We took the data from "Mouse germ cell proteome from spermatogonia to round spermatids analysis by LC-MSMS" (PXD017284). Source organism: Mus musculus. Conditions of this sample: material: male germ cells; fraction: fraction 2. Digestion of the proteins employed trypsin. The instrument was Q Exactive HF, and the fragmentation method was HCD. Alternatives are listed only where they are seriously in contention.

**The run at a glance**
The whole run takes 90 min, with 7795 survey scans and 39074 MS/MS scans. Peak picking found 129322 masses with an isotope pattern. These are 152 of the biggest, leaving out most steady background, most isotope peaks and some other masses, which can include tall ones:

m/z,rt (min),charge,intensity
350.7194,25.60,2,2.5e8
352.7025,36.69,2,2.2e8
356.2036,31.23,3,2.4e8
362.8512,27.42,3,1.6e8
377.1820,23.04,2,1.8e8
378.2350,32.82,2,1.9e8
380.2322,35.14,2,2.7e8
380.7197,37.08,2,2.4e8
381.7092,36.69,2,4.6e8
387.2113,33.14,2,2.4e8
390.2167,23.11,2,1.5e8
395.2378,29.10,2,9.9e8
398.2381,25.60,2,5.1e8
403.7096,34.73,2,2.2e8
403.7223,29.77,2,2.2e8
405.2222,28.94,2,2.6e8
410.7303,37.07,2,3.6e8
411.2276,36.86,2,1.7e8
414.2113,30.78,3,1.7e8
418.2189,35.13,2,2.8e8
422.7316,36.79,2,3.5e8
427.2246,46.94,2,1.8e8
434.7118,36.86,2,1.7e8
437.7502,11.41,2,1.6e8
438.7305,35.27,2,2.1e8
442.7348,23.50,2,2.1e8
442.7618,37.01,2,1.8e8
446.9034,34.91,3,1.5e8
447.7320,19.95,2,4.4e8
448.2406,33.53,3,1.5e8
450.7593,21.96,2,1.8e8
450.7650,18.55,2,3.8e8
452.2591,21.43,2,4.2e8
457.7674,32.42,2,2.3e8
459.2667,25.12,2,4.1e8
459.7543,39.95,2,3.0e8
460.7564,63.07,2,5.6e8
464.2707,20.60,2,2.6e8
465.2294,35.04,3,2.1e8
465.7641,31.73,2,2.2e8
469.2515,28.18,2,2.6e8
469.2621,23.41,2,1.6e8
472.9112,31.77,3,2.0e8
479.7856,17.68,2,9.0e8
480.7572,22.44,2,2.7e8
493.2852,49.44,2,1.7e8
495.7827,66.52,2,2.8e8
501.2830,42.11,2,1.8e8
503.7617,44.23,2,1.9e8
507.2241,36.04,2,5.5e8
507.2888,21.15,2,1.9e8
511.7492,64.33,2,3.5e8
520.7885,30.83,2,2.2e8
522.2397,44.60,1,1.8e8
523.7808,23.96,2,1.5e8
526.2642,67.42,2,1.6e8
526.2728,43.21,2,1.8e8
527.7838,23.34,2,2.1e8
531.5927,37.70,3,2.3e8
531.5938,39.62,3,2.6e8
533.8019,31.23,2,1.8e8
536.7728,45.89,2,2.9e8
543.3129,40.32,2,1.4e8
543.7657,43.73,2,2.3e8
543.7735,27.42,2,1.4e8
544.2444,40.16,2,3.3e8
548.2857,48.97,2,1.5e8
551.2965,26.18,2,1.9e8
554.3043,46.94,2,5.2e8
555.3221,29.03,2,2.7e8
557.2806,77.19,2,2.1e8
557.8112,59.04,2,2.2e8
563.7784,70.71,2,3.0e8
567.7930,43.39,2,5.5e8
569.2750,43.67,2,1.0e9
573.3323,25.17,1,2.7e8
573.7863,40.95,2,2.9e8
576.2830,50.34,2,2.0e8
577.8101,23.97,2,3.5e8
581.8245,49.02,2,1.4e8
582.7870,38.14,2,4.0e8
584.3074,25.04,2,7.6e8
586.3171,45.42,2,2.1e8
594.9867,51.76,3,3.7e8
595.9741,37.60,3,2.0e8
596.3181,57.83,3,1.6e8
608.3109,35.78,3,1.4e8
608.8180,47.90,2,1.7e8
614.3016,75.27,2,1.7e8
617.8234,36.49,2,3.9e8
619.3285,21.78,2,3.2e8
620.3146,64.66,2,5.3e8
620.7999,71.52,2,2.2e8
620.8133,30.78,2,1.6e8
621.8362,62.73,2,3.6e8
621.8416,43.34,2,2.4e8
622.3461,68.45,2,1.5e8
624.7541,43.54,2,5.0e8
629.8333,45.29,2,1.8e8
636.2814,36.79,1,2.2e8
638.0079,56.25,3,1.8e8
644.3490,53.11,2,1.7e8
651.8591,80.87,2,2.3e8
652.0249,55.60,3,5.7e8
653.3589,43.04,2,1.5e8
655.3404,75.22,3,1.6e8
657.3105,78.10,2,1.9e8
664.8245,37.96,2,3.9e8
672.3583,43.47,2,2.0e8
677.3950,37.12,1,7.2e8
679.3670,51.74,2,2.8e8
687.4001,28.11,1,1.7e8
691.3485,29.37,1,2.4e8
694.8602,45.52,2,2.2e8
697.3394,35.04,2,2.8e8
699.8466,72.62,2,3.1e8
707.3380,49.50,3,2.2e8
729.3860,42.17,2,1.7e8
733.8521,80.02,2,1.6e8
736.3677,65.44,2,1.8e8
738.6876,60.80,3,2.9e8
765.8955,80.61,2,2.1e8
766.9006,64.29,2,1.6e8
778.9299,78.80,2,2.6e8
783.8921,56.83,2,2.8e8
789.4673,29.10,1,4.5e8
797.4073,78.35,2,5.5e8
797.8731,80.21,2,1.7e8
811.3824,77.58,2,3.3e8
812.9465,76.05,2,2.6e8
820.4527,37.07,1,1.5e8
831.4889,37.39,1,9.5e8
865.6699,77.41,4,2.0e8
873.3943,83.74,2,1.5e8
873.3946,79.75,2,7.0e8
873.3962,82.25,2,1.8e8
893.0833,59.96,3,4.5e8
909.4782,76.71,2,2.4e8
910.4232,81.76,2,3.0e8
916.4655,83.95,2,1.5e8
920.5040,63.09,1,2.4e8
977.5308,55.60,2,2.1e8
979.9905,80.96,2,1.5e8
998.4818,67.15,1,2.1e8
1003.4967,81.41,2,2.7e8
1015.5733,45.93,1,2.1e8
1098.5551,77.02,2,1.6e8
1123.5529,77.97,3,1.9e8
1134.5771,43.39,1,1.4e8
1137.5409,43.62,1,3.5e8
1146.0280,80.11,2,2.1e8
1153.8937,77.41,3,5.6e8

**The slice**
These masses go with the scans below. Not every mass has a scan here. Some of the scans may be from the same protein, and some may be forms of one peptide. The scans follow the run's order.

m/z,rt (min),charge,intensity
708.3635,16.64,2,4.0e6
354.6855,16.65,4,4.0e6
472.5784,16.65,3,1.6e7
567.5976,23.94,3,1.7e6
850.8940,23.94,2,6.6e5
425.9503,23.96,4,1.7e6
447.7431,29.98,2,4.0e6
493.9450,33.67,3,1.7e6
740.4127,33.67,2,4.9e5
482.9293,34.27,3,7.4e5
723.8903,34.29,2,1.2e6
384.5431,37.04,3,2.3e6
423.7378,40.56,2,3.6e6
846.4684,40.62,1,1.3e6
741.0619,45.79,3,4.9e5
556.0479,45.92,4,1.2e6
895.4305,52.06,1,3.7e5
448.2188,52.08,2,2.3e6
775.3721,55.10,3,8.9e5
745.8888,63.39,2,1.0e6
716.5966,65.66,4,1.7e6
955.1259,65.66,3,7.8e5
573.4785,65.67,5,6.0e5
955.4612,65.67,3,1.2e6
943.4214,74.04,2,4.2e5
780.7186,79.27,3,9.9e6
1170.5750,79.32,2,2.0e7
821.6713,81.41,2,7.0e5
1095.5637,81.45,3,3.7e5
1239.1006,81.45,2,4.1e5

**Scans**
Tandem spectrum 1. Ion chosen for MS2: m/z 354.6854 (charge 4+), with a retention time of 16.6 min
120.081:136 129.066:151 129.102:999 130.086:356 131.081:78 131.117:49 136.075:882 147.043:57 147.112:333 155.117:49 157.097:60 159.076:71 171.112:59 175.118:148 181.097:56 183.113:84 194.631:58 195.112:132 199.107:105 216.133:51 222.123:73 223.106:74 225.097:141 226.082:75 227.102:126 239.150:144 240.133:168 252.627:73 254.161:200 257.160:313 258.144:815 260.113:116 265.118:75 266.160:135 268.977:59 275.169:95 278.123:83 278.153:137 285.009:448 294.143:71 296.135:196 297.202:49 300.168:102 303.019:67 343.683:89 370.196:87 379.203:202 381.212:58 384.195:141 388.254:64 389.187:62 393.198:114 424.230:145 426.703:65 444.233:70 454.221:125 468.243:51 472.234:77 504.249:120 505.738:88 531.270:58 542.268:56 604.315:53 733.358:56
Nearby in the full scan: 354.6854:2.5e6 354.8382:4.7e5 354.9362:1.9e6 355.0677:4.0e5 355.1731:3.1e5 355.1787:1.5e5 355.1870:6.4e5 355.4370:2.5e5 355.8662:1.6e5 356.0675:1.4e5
Proposed peptide: ASHKPTYENLQK (high)
Source protein: ADP-ribose glycohydrolase OARD1 (Oard1, Q8R5F3)
Assigned peaks: y1-H2O 129.102, y1-NH3 130.086, a2 131.081, imm Y 136.075, y1 147.112, b2 159.076, int. PT-CO 171.112, int. PT-H2O 181.097, y3++ 194.631, int. PT 199.107, int. SH 225.097, y2-H2O 257.160, y2-NH3 258.144, int. TY 265.118, int. HK 266.160, y2 275.169, b3-H2O 278.123, b3 296.135, b7-H2O++ 384.195, y3 388.254, y6-NH3++ 389.187, b7++ 393.198, b4 424.230, b5-NH3 504.249, b9-H2O++ 505.738, b6-H2O 604.315

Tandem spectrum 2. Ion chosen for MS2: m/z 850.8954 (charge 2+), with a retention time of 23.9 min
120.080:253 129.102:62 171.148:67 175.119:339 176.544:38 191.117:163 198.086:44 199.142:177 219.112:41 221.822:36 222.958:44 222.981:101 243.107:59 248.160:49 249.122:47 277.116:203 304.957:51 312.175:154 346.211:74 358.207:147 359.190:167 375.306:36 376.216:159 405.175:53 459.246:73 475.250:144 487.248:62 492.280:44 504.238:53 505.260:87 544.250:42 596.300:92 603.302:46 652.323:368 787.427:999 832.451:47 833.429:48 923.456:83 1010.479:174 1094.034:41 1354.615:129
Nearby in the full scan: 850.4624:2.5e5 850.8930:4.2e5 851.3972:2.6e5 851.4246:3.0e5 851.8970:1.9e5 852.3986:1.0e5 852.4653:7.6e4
Proposed peptide: AFQNTESAQQHFHR (high)
Source protein: E3 SUMO-protein ligase ZNF451 (Znf451, Q8C0P7)
Assigned peaks: imm F 120.080, y1 175.119, a2 191.117, b2 219.112, y2 312.175, y3 459.246, b5-H2O 544.250, y4 596.300, y7 923.456, y8 1010.479, y11 1354.615

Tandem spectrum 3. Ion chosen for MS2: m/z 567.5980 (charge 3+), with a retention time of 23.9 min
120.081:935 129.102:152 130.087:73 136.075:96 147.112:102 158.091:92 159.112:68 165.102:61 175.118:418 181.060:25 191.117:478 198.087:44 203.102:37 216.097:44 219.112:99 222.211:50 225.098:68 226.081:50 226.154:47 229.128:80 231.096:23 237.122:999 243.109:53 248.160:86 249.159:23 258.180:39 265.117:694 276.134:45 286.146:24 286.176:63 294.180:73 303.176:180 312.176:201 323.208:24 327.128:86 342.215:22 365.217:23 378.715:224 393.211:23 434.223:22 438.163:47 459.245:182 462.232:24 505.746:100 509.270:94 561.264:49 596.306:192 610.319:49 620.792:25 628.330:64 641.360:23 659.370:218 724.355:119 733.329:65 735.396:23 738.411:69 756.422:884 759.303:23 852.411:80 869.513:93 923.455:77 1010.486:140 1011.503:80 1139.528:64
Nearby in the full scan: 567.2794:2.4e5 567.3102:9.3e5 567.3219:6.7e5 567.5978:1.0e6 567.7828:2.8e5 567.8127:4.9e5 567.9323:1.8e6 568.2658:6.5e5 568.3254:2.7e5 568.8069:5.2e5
The same neutral mass as scan 2, in a different charge state and at about the same time. Recurring here: scan 2's b2, y1, y2, y3, y4, y7 and y8.
Proposed peptide: AFQNTESAQQHFHR (high)
Source protein: E3 SUMO-protein ligase ZNF451 (Znf451, Q8C0P7)
Assigned peaks: imm F 120.081, y1-NH3 158.091, y1 175.118, a2 191.117, b2 219.112, y2 312.176, y3 459.245, y7++ 462.232, y8++ 505.746, y9-H2O++ 561.264, y4 596.306, y10++ 620.792, y5 724.355, y12-NH3++ 733.329, y6 852.411, y7 923.455, y8 1010.486, y9 1139.528

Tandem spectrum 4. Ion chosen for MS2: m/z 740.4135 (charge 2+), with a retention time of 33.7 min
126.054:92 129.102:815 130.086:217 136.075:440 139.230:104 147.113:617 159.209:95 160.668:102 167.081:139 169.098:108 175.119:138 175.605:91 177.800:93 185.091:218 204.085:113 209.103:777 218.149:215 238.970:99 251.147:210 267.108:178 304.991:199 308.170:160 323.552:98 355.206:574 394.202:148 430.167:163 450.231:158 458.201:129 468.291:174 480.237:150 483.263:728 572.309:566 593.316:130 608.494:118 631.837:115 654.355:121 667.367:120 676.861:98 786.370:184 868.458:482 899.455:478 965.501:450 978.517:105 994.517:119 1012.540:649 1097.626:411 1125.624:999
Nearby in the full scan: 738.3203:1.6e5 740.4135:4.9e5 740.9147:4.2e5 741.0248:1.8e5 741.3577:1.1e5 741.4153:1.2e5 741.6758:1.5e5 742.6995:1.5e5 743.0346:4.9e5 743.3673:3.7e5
Proposed peptide: ERGDQTVLILHAK (high)
Source protein: Recombining binding protein suppressor of hairless (Rbpj, P31266)
Assigned peaks: y1-H2O 129.102, y1-NH3 130.086, y1 147.113, y2 218.149, y3 355.206, b8++ 450.231, b4 458.201, y4 468.291, b12++ 667.367, b7 786.370, b8 899.455, b9 1012.540, a10 1097.626, b10 1125.624

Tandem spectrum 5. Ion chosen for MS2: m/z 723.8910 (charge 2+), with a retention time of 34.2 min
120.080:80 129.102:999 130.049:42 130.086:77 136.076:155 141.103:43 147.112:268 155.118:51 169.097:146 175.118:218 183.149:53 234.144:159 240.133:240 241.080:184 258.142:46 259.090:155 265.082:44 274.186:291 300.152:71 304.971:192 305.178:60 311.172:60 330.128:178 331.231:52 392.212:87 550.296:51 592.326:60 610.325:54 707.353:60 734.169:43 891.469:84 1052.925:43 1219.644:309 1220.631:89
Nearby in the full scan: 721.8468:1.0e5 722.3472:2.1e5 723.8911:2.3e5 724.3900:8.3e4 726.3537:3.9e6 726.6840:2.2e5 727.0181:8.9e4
Proposed peptide: KVAQEAIDSLSASK (high)
Source protein: Dual serine/threonine and tyrosine protein kinase (Dstyk, Q6XUX1)
Assigned peaks: y1-H2O 129.102, y1-NH3 130.086, y1 147.112, y2 234.144, y3 305.178, y4 392.212, y6 592.326, y7 707.353, y9 891.469

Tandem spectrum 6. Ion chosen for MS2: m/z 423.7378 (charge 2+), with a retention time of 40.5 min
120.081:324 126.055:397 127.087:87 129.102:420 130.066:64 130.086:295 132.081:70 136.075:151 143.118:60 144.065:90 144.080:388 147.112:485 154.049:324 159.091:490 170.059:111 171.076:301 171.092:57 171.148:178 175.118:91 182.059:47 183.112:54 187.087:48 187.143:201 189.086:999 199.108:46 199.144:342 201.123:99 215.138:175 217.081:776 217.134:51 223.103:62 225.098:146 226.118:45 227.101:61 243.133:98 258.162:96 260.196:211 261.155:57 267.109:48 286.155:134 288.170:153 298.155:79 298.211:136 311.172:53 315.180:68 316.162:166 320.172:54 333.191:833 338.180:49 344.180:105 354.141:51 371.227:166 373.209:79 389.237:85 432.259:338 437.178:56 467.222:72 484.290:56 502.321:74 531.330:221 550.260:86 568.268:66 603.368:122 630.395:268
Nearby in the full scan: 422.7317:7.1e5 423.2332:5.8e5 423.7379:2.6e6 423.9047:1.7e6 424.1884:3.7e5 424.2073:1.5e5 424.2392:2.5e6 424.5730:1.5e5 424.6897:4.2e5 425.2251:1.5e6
Proposed peptide: SEVVVWK (high)
Source protein: Sulfhydryl oxidase 2 (Qsox2, Q3TMX7)
Assigned peaks: y1-H2O 129.102, y1-NH3 130.086, y1 147.112, imm W 159.091, int. VV-CO 171.148, a2 189.086, int. VV 199.144, b2 217.081, int. VW 286.155, int. VVV 298.211, y2-H2O 315.180, y2-NH3 316.162, y2 333.191, y3 432.259, int. VVVW 484.290, y4 531.330, y5 630.395
Another precursor seems to contribute: LSHETVTIELK [z=3] - b2 201.123, y2 260.196, b3 338.180, y3 389.237, b4 467.222, y4 502.321, b5 568.268, y5 603.368

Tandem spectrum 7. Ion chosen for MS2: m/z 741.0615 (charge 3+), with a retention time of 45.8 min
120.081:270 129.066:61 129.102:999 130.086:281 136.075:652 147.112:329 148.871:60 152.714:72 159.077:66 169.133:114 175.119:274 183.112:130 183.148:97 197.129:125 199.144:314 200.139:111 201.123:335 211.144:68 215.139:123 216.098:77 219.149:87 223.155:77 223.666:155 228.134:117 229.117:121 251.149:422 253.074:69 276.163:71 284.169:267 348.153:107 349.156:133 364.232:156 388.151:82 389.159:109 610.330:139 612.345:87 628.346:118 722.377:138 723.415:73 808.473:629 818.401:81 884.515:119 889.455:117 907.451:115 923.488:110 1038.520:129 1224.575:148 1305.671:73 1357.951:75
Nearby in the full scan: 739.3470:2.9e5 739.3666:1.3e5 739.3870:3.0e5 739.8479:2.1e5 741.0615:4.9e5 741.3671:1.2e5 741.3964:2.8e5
Proposed peptide: KVDKQTALLDADDPVSQLHK (fairly high)
Source protein: Recombining binding protein suppressor of hairless (Rbpj, P31266)
Assigned peaks: y1-H2O 129.102, y1-NH3 130.086, y1 147.112, b2-NH3 211.144, y2 284.169, y5 612.345, y7 808.473, b8 884.515, y8 923.488, y9 1038.520, y11 1224.575

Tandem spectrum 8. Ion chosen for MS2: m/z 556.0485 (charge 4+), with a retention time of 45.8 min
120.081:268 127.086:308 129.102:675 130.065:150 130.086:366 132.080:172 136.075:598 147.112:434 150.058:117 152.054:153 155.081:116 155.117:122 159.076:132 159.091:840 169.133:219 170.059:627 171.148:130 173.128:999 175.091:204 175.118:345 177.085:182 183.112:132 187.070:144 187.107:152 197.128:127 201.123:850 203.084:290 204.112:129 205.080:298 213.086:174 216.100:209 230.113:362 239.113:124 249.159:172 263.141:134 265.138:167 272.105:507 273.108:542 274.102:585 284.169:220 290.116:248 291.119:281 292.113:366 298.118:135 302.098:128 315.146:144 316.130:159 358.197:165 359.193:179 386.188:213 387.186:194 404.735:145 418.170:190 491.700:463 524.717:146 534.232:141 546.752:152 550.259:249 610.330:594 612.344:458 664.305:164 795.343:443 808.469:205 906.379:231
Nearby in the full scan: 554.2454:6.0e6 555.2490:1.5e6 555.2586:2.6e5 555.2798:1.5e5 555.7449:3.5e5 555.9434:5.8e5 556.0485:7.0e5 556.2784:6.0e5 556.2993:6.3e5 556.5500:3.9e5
Same neutral mass as scan 7, at another charge and at about the same time. Recurring here: scan 7's y1, y2, y5 and y7.
Proposed peptide: KVDKQTALLDADDPVSQLHK (low)
Source protein: Recombining binding protein suppressor of hairless (Rbpj, P31266), if the peptide is right
Assigned peaks: y1-H2O 129.102, y1-NH3 130.086, y1 147.112, y2 284.169, y7++ 404.735, y5 612.344, y7 808.469

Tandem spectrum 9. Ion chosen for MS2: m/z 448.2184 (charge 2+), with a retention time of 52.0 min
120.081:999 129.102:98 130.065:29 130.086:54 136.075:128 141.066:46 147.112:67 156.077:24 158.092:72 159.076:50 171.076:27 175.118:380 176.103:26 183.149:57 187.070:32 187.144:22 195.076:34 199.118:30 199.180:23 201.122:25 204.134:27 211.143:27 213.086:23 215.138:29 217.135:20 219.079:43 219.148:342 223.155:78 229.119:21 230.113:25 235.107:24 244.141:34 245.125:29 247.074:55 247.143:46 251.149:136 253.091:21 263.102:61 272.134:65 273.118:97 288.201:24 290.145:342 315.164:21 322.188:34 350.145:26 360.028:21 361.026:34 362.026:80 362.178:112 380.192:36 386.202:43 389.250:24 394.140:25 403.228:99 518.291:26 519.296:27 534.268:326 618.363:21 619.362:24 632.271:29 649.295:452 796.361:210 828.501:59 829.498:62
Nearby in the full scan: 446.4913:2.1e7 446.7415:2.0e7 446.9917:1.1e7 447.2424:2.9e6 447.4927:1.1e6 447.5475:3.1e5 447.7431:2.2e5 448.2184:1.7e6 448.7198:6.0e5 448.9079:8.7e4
Proposed peptide: VFDMLN(deam)R (high)
Source protein: Eukaryotic initiation factor 4A-I (Eif4a1, P60843) (or a close relative)
Assigned peaks: imm F 120.081, y1-NH3 158.092, y1 175.118, int. LN(deam)-CO 201.122, int. DM-CO 219.079, a2 219.148, int. LN(deam) 229.119, int. FD-CO 235.107, int. DM 247.074, b2 247.143, int. FD 263.102, y2-H2O 272.134, y2-NH3 273.118, y2 290.145, y3-NH3 386.202, int. FDM 394.140, y3 403.228, y4 534.268, y5-NH3 632.271, y5 649.295, y6 796.361

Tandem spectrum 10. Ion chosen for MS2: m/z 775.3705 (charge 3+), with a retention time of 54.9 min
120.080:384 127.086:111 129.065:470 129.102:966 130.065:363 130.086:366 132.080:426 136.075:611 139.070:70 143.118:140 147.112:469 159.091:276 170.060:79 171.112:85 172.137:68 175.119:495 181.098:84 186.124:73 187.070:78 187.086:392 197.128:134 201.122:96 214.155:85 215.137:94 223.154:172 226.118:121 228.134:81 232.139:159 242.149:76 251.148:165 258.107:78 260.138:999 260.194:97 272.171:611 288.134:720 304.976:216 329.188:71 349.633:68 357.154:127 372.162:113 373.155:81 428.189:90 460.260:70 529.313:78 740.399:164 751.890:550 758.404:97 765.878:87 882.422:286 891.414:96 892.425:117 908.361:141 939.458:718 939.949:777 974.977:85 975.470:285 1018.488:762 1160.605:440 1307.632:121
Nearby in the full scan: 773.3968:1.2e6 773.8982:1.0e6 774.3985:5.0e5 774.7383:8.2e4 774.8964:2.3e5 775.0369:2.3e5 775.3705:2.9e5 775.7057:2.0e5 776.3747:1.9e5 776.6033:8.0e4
Proposed peptide: TWSAPYDGERPPPEPNPLGSR via the M+1 peak (fairly high)
Source protein: FHF complex subunit HOOK-interacting protein 1B (Fhip1b, Q3U2I3)
Assigned peaks: imm Y 136.075, int. LG-CO 143.118, imm W 159.091, int. LG 171.112, y1 175.119, int. GE 187.070, a2 260.138, b2 288.134, b3-H2O 357.154, b4-H2O 428.189, y5 529.313, y7 740.399, y14++ 751.890, y16-NH3++ 882.422, y17++ 939.458, y18++ 974.977, y18++ M+1 975.470, y19++ 1018.488, y11 1160.605

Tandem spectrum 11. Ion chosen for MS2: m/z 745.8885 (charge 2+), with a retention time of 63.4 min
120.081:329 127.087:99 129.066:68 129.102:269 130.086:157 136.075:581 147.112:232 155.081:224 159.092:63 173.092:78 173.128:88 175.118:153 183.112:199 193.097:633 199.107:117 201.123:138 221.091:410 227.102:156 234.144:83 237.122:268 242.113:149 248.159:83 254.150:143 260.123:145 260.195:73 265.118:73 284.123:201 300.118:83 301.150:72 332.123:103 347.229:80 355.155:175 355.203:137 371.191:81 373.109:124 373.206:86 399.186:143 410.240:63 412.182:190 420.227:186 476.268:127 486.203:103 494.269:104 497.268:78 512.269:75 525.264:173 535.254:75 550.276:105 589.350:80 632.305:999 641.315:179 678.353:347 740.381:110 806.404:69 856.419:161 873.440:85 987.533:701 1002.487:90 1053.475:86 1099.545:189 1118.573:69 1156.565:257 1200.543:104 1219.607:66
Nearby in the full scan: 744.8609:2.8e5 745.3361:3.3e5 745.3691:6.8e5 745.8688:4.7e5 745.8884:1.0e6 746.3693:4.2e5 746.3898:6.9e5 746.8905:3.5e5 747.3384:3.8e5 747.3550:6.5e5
Proposed peptide: LSATMPSDVLEVTK (high)
Source protein: Eukaryotic initiation factor 4A-I (Eif4a1, P60843)
Assigned peaks: y1-H2O 129.102, y1-NH3 130.086, y1 147.112, a2 173.128, b2-H2O 183.112, b2 201.123, int. SAT-H2O 242.113, y2 248.159, b3-H2O 254.150, int. SAT 260.123, int. PSD 300.118, y3 347.229, b4 373.206, int. PSDV 399.186, y4 476.268, y9++ 494.269, int. PSDVL 512.269, y5 589.350, int. PSDVLE 641.315, y8-NH3 873.440, y9 987.533, y10 1118.573, y11 1219.607

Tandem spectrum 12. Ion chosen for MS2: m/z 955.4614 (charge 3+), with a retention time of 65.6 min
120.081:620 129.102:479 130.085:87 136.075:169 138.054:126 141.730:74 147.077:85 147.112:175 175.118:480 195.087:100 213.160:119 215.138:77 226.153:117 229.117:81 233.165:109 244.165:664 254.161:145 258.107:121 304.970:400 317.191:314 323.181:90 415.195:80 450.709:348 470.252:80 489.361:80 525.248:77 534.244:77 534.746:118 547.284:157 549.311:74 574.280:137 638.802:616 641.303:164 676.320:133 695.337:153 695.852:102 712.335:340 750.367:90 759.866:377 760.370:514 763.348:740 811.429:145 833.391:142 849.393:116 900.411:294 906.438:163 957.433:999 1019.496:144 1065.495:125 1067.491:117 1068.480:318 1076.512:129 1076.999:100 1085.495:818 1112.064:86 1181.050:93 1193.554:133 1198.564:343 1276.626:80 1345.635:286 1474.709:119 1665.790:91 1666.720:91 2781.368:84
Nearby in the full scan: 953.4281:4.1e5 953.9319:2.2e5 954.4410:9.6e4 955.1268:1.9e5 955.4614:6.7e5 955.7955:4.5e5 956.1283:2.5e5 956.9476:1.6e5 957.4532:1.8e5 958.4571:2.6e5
Proposed peptide: IDFQHAHGLQELEFIQGHSETEAAR via the M+1 peak (high)
Source protein: E3 SUMO-protein ligase ZNF451 (Znf451, Q8C0P7)
Assigned peaks: imm F 120.081, y1 175.118, int. HG 195.087, b2 229.117, int. QE 258.107, y3 317.191, y8++ 450.709, y10-H2O++ 534.244, y10-NH3++ 534.746, y5 547.284, b10++ 574.280, b11++ 638.802, b5 641.303, y6 676.320, b12++ 695.337, b6 712.335, b13++ 759.866, b13++ M+1 760.370, y7 763.348, b14++ 833.391, b7 849.393, y8 900.411, y9 957.433, b9 1019.496, y10-H2O 1067.491, y10-NH3 1068.480, y19++ 1076.512, y10 1085.495, y11 1198.564, y12 1345.635, y13 1474.709, b14 1665.790

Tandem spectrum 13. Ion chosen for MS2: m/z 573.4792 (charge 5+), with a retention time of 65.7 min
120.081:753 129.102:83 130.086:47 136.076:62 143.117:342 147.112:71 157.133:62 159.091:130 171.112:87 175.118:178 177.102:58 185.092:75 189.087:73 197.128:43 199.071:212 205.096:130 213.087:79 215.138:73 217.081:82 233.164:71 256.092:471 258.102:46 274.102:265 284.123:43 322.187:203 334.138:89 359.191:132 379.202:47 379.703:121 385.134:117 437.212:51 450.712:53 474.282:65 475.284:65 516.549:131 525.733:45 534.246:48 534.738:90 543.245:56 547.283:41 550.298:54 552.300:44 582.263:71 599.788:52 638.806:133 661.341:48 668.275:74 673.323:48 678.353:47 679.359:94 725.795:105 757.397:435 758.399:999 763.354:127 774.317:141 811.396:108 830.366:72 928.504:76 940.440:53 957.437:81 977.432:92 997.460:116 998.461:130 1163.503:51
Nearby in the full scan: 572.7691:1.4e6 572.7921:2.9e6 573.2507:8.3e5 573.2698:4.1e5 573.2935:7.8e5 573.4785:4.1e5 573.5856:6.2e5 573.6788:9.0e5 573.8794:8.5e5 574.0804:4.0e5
Proposed peptide: IDFQHAHGLQELEFIQGHSETEAAR (fairly high)
Source protein: E3 SUMO-protein ligase ZNF451 (Znf451, Q8C0P7)
Assigned peaks: imm F 120.081, y1 175.118, y8++ 450.712, y10-H2O++ 534.246, y10-NH3++ 534.738, y10++ 543.245, y5 547.283, y11++ 599.788, b11++ 638.806, y12++ 673.323, y7 763.354, y9 957.437

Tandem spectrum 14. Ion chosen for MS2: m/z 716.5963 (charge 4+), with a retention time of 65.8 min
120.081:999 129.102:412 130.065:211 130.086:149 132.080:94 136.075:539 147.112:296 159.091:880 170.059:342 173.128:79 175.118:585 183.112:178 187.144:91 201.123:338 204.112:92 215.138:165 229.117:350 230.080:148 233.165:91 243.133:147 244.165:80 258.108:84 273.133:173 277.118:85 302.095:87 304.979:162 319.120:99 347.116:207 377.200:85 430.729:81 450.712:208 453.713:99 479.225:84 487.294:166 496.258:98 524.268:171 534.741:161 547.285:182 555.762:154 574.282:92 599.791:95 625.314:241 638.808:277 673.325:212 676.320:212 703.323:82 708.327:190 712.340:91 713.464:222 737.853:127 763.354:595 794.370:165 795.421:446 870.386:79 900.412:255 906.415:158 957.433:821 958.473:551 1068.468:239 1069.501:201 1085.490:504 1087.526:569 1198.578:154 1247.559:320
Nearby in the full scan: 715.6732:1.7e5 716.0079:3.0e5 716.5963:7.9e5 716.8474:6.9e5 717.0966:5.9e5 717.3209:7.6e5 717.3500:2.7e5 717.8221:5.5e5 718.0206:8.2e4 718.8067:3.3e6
Same neutral mass as scan 13, in a different charge state and at about the same time. Shared peaks include scan 13's b11++, y1, y5, y7, y8++, y9, y11++ and y12++.
Proposed peptide: IDFQHAHGLQELEFIQGHSETEAAR (high)
Source protein: E3 SUMO-protein ligase ZNF451 (Znf451, Q8C0P7)
Assigned peaks: imm F 120.081, y1 175.118, a2 201.123, int. EL-CO 215.138, b2 229.117, int. EL 243.133, int. QE 258.108, int. EF 277.118, y8++ 450.712, b8++ 453.713, y9++ 479.225, y10-NH3++ 534.741, y5 547.285, b10++ 574.282, y11++ 599.791, b11++ 638.808, y12++ 673.325, y6 676.320, b6 712.340, y13++ 737.853, y7 763.354, y8 900.412, b8 906.415, y9 957.433, y10-NH3 1068.468, y10 1085.490, y11 1198.578
Another precursor seems to contribute: WC(cam)EYGLTFTEK [z=2] - y1 147.112, b2 347.116, y3 377.200, y4 524.268, y5 625.314, y7 795.421, y9 1087.526, y10 1247.559

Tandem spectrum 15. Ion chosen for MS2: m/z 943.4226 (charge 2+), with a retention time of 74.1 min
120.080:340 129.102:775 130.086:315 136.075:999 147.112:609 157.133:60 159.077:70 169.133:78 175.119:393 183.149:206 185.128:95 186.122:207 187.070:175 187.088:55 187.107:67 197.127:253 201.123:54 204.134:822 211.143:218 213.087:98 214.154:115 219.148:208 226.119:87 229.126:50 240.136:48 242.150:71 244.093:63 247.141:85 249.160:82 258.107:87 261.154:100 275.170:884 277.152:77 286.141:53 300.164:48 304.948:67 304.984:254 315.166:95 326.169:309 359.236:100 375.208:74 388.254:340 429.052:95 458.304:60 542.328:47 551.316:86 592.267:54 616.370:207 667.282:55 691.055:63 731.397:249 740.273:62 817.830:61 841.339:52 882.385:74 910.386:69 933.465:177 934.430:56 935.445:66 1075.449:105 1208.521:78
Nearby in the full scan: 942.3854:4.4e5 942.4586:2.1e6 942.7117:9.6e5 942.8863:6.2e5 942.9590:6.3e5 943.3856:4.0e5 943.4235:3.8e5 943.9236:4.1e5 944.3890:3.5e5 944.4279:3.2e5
Proposed peptide: no confident match

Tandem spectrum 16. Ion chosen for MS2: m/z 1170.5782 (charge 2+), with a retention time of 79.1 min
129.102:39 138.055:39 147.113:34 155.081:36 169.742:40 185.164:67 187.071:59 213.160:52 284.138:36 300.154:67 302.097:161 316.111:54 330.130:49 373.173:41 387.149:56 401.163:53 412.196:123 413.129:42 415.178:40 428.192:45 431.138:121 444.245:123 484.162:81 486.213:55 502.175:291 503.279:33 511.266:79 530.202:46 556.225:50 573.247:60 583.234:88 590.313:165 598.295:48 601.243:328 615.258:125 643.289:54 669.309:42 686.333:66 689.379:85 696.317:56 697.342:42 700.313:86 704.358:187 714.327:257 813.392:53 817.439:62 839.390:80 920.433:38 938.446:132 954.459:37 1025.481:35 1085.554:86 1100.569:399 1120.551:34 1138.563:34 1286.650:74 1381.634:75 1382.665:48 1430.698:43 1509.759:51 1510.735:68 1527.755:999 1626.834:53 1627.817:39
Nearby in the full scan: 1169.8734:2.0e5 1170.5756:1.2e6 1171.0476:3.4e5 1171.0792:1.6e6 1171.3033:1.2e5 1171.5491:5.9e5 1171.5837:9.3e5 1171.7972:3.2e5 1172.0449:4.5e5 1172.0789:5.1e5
Proposed peptide: IVN(deam)GEEAVPGSWPWQVSLQDK (fairly high)
Source protein: Chymotrypsinogen A (P00766, Bos taurus), a common contaminant
Assigned peaks: y1-H2O 129.102, y1 147.113, int. PG 155.081, a2 185.164, int. GE 187.071, b2 213.160, int. WP 284.138, int. EAV 300.154, int. N(deam)GE 302.097, int. GEE 316.111, int. EEA 330.130, y3-NH3 373.173, int. GEEA 387.149, int. VN(deam)GE 401.163, int. PWQ 412.196, int. PGSW 428.192, int. N(deam)GEE 431.138, y4 503.279, int. PWQV 511.266, y5 590.313, int. PWQVS 598.295, b6 643.289, a7 686.333, y6 689.379, b7-H2O 696.317, b7 714.327, b8 813.392, y7 817.439, y9 1100.569, y10 1286.650, y12 1430.698, y13-H2O 1509.759, y13-NH3 1510.735, y13 1527.755, y14 1626.834

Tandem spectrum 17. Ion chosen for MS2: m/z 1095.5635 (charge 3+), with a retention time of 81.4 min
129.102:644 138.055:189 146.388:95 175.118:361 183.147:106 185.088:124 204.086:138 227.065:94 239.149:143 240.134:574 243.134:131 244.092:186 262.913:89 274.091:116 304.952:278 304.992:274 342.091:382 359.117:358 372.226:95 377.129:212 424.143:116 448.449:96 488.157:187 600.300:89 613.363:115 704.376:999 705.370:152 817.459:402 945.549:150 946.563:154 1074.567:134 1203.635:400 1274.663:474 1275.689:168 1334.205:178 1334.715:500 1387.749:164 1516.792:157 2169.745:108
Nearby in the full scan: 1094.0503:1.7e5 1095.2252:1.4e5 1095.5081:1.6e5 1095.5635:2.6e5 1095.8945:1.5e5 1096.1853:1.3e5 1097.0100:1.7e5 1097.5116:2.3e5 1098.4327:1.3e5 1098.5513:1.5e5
Proposed peptide: EDDQKPLTSSNPVLELELAEEKLPMTLSR via the M+2 peak (fairly high)
Source protein: Pre-mRNA-splicing factor 18 (Prpf18, Q8BM39)
Assigned peaks: y1 175.118, b2-H2O 227.065, int. LE 243.134, int. DQ 244.092, b3-H2O 342.091, int. DDQ 359.117, b4 488.157, y6 704.376, y7 817.459, y8 945.549, y10 1203.635, y11 1274.663, y24++ 1334.205, y24++ M+1 1334.715, y12 1387.749, y13 1516.792

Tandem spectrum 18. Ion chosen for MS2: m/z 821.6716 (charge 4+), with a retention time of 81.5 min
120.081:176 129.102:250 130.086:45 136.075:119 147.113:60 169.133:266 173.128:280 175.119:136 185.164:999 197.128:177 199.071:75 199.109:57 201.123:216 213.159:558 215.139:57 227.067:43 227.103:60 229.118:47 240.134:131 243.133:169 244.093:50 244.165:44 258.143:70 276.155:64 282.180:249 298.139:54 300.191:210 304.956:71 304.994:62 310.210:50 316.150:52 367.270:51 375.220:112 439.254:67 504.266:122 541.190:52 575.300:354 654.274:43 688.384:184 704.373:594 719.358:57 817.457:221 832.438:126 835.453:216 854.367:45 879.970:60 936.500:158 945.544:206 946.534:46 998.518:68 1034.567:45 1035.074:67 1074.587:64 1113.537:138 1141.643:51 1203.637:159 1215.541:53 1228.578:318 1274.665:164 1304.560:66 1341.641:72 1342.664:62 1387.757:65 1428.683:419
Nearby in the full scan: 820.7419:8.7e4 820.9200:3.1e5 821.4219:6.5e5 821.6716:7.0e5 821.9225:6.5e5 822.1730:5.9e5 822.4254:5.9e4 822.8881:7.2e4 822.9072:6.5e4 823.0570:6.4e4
Proposed peptide: EDDQKPLTSSNPVLELELAEEKLPMTLSR via the M+1 peak (fairly high)
Source protein: Pre-mRNA-splicing factor 18 (Prpf18, Q8BM39)
Assigned peaks: y1 175.119, b2-H2O 227.067, int. PVL 310.210, int. PVLE 439.254, y6 704.373, y7 817.457, y15++ 879.970, y16++ 936.500, y8 945.544, y18++ 1034.567, y18++ M+1 1035.074, y9 1074.587, y10 1203.637, b11 1215.541, y11 1274.665, y12 1387.757

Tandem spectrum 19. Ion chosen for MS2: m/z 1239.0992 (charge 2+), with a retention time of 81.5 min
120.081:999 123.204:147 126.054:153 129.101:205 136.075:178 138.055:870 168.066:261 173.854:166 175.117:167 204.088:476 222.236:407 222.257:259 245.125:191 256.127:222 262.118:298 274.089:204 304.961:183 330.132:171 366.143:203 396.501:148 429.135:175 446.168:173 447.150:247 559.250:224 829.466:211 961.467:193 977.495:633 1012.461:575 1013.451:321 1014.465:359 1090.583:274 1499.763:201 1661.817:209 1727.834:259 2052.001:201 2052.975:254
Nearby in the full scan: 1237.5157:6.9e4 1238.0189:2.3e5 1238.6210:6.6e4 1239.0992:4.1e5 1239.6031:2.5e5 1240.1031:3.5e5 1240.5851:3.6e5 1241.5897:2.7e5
Proposed peptide: none found

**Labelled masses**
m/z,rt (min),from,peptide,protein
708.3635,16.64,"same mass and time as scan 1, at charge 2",ASHKPTYENLQK,Oard1
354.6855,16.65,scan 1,ASHKPTYENLQK,Oard1
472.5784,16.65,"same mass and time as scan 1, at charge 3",ASHKPTYENLQK,Oard1
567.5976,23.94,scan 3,AFQNTESAQQHFHR,Znf451
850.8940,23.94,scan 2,AFQNTESAQQHFHR,Znf451
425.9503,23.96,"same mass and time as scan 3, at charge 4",AFQNTESAQQHFHR,Znf451
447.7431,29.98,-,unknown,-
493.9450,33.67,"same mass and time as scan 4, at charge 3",ERGDQTVLILHAK,Rbpj
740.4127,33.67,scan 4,ERGDQTVLILHAK,Rbpj
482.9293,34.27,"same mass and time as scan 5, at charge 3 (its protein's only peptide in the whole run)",KVAQEAIDSLSASK,Dstyk (rests on one peptide)
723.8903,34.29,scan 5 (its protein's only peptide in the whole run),KVAQEAIDSLSASK,Dstyk (rests on one peptide)
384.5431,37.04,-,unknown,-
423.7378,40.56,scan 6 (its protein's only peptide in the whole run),SEVVVWK,Qsox2 (rests on one peptide)
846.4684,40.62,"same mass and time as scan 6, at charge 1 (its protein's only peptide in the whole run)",SEVVVWK,Qsox2 (rests on one peptide)
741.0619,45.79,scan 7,KVDKQTALLDADDPVSQLHK,Rbpj
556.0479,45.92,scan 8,KVDKQTALLDADDPVSQLHK (uncertain),"Rbpj, if the peptide is right"
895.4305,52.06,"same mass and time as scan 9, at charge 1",VFDMLN(deam)R,Eif4a1 (or a close relative)
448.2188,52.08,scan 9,VFDMLN(deam)R,Eif4a1 (or a close relative)
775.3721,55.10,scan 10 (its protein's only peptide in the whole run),TWSAPYDGERPPPEPNPLGSR via the M+1 peak,Fhip1b (rests on one peptide)
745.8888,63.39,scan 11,LSATMPSDVLEVTK,Eif4a1
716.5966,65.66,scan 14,IDFQHAHGLQELEFIQGHSETEAAR,Znf451
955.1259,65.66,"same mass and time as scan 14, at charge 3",IDFQHAHGLQELEFIQGHSETEAAR,Znf451
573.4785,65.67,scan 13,IDFQHAHGLQELEFIQGHSETEAAR,Znf451
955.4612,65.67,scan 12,IDFQHAHGLQELEFIQGHSETEAAR via the M+1 peak,Znf451
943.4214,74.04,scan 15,unknown,-
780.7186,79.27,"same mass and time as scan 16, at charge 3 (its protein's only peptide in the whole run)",IVN(deam)GEEAVPGSWPWQVSLQDK,"Chymotrypsinogen A (P00766) of Bos taurus, a contaminant (rests on one peptide)"
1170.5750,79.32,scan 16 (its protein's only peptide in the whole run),IVN(deam)GEEAVPGSWPWQVSLQDK,"Chymotrypsinogen A (P00766) of Bos taurus, a contaminant (rests on one peptide)"
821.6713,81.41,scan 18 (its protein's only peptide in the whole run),EDDQKPLTSSNPVLELELAEEKLPMTLSR via the M+1 peak,Prpf18 (rests on one peptide)
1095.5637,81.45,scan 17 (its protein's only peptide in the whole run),EDDQKPLTSSNPVLELELAEEKLPMTLSR via the M+2 peak,Prpf18 (rests on one peptide)
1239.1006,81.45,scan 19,unknown,-

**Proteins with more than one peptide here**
- Scans 2, 3, 12, 13 and 14: 2 peptides of E3 SUMO-protein ligase ZNF451 (Znf451, Q8C0P7). These scans cover residues 107-131 and 795-808 of its 1056 residues.
- Scans 4 and 7: 2 peptides of Recombining binding protein suppressor of hairless (Rbpj, P31266). These scans cover residues 68-80 and 292-311 of its 526 residues. Scan 8 may belong here too.
- Scans 9 and 11: 2 peptides of Eukaryotic initiation factor 4A-I (Eif4a1, P60843). These scans cover residues 162-168 and 212-225 of its 406 residues. 1 of the peptides could also come from a close relative.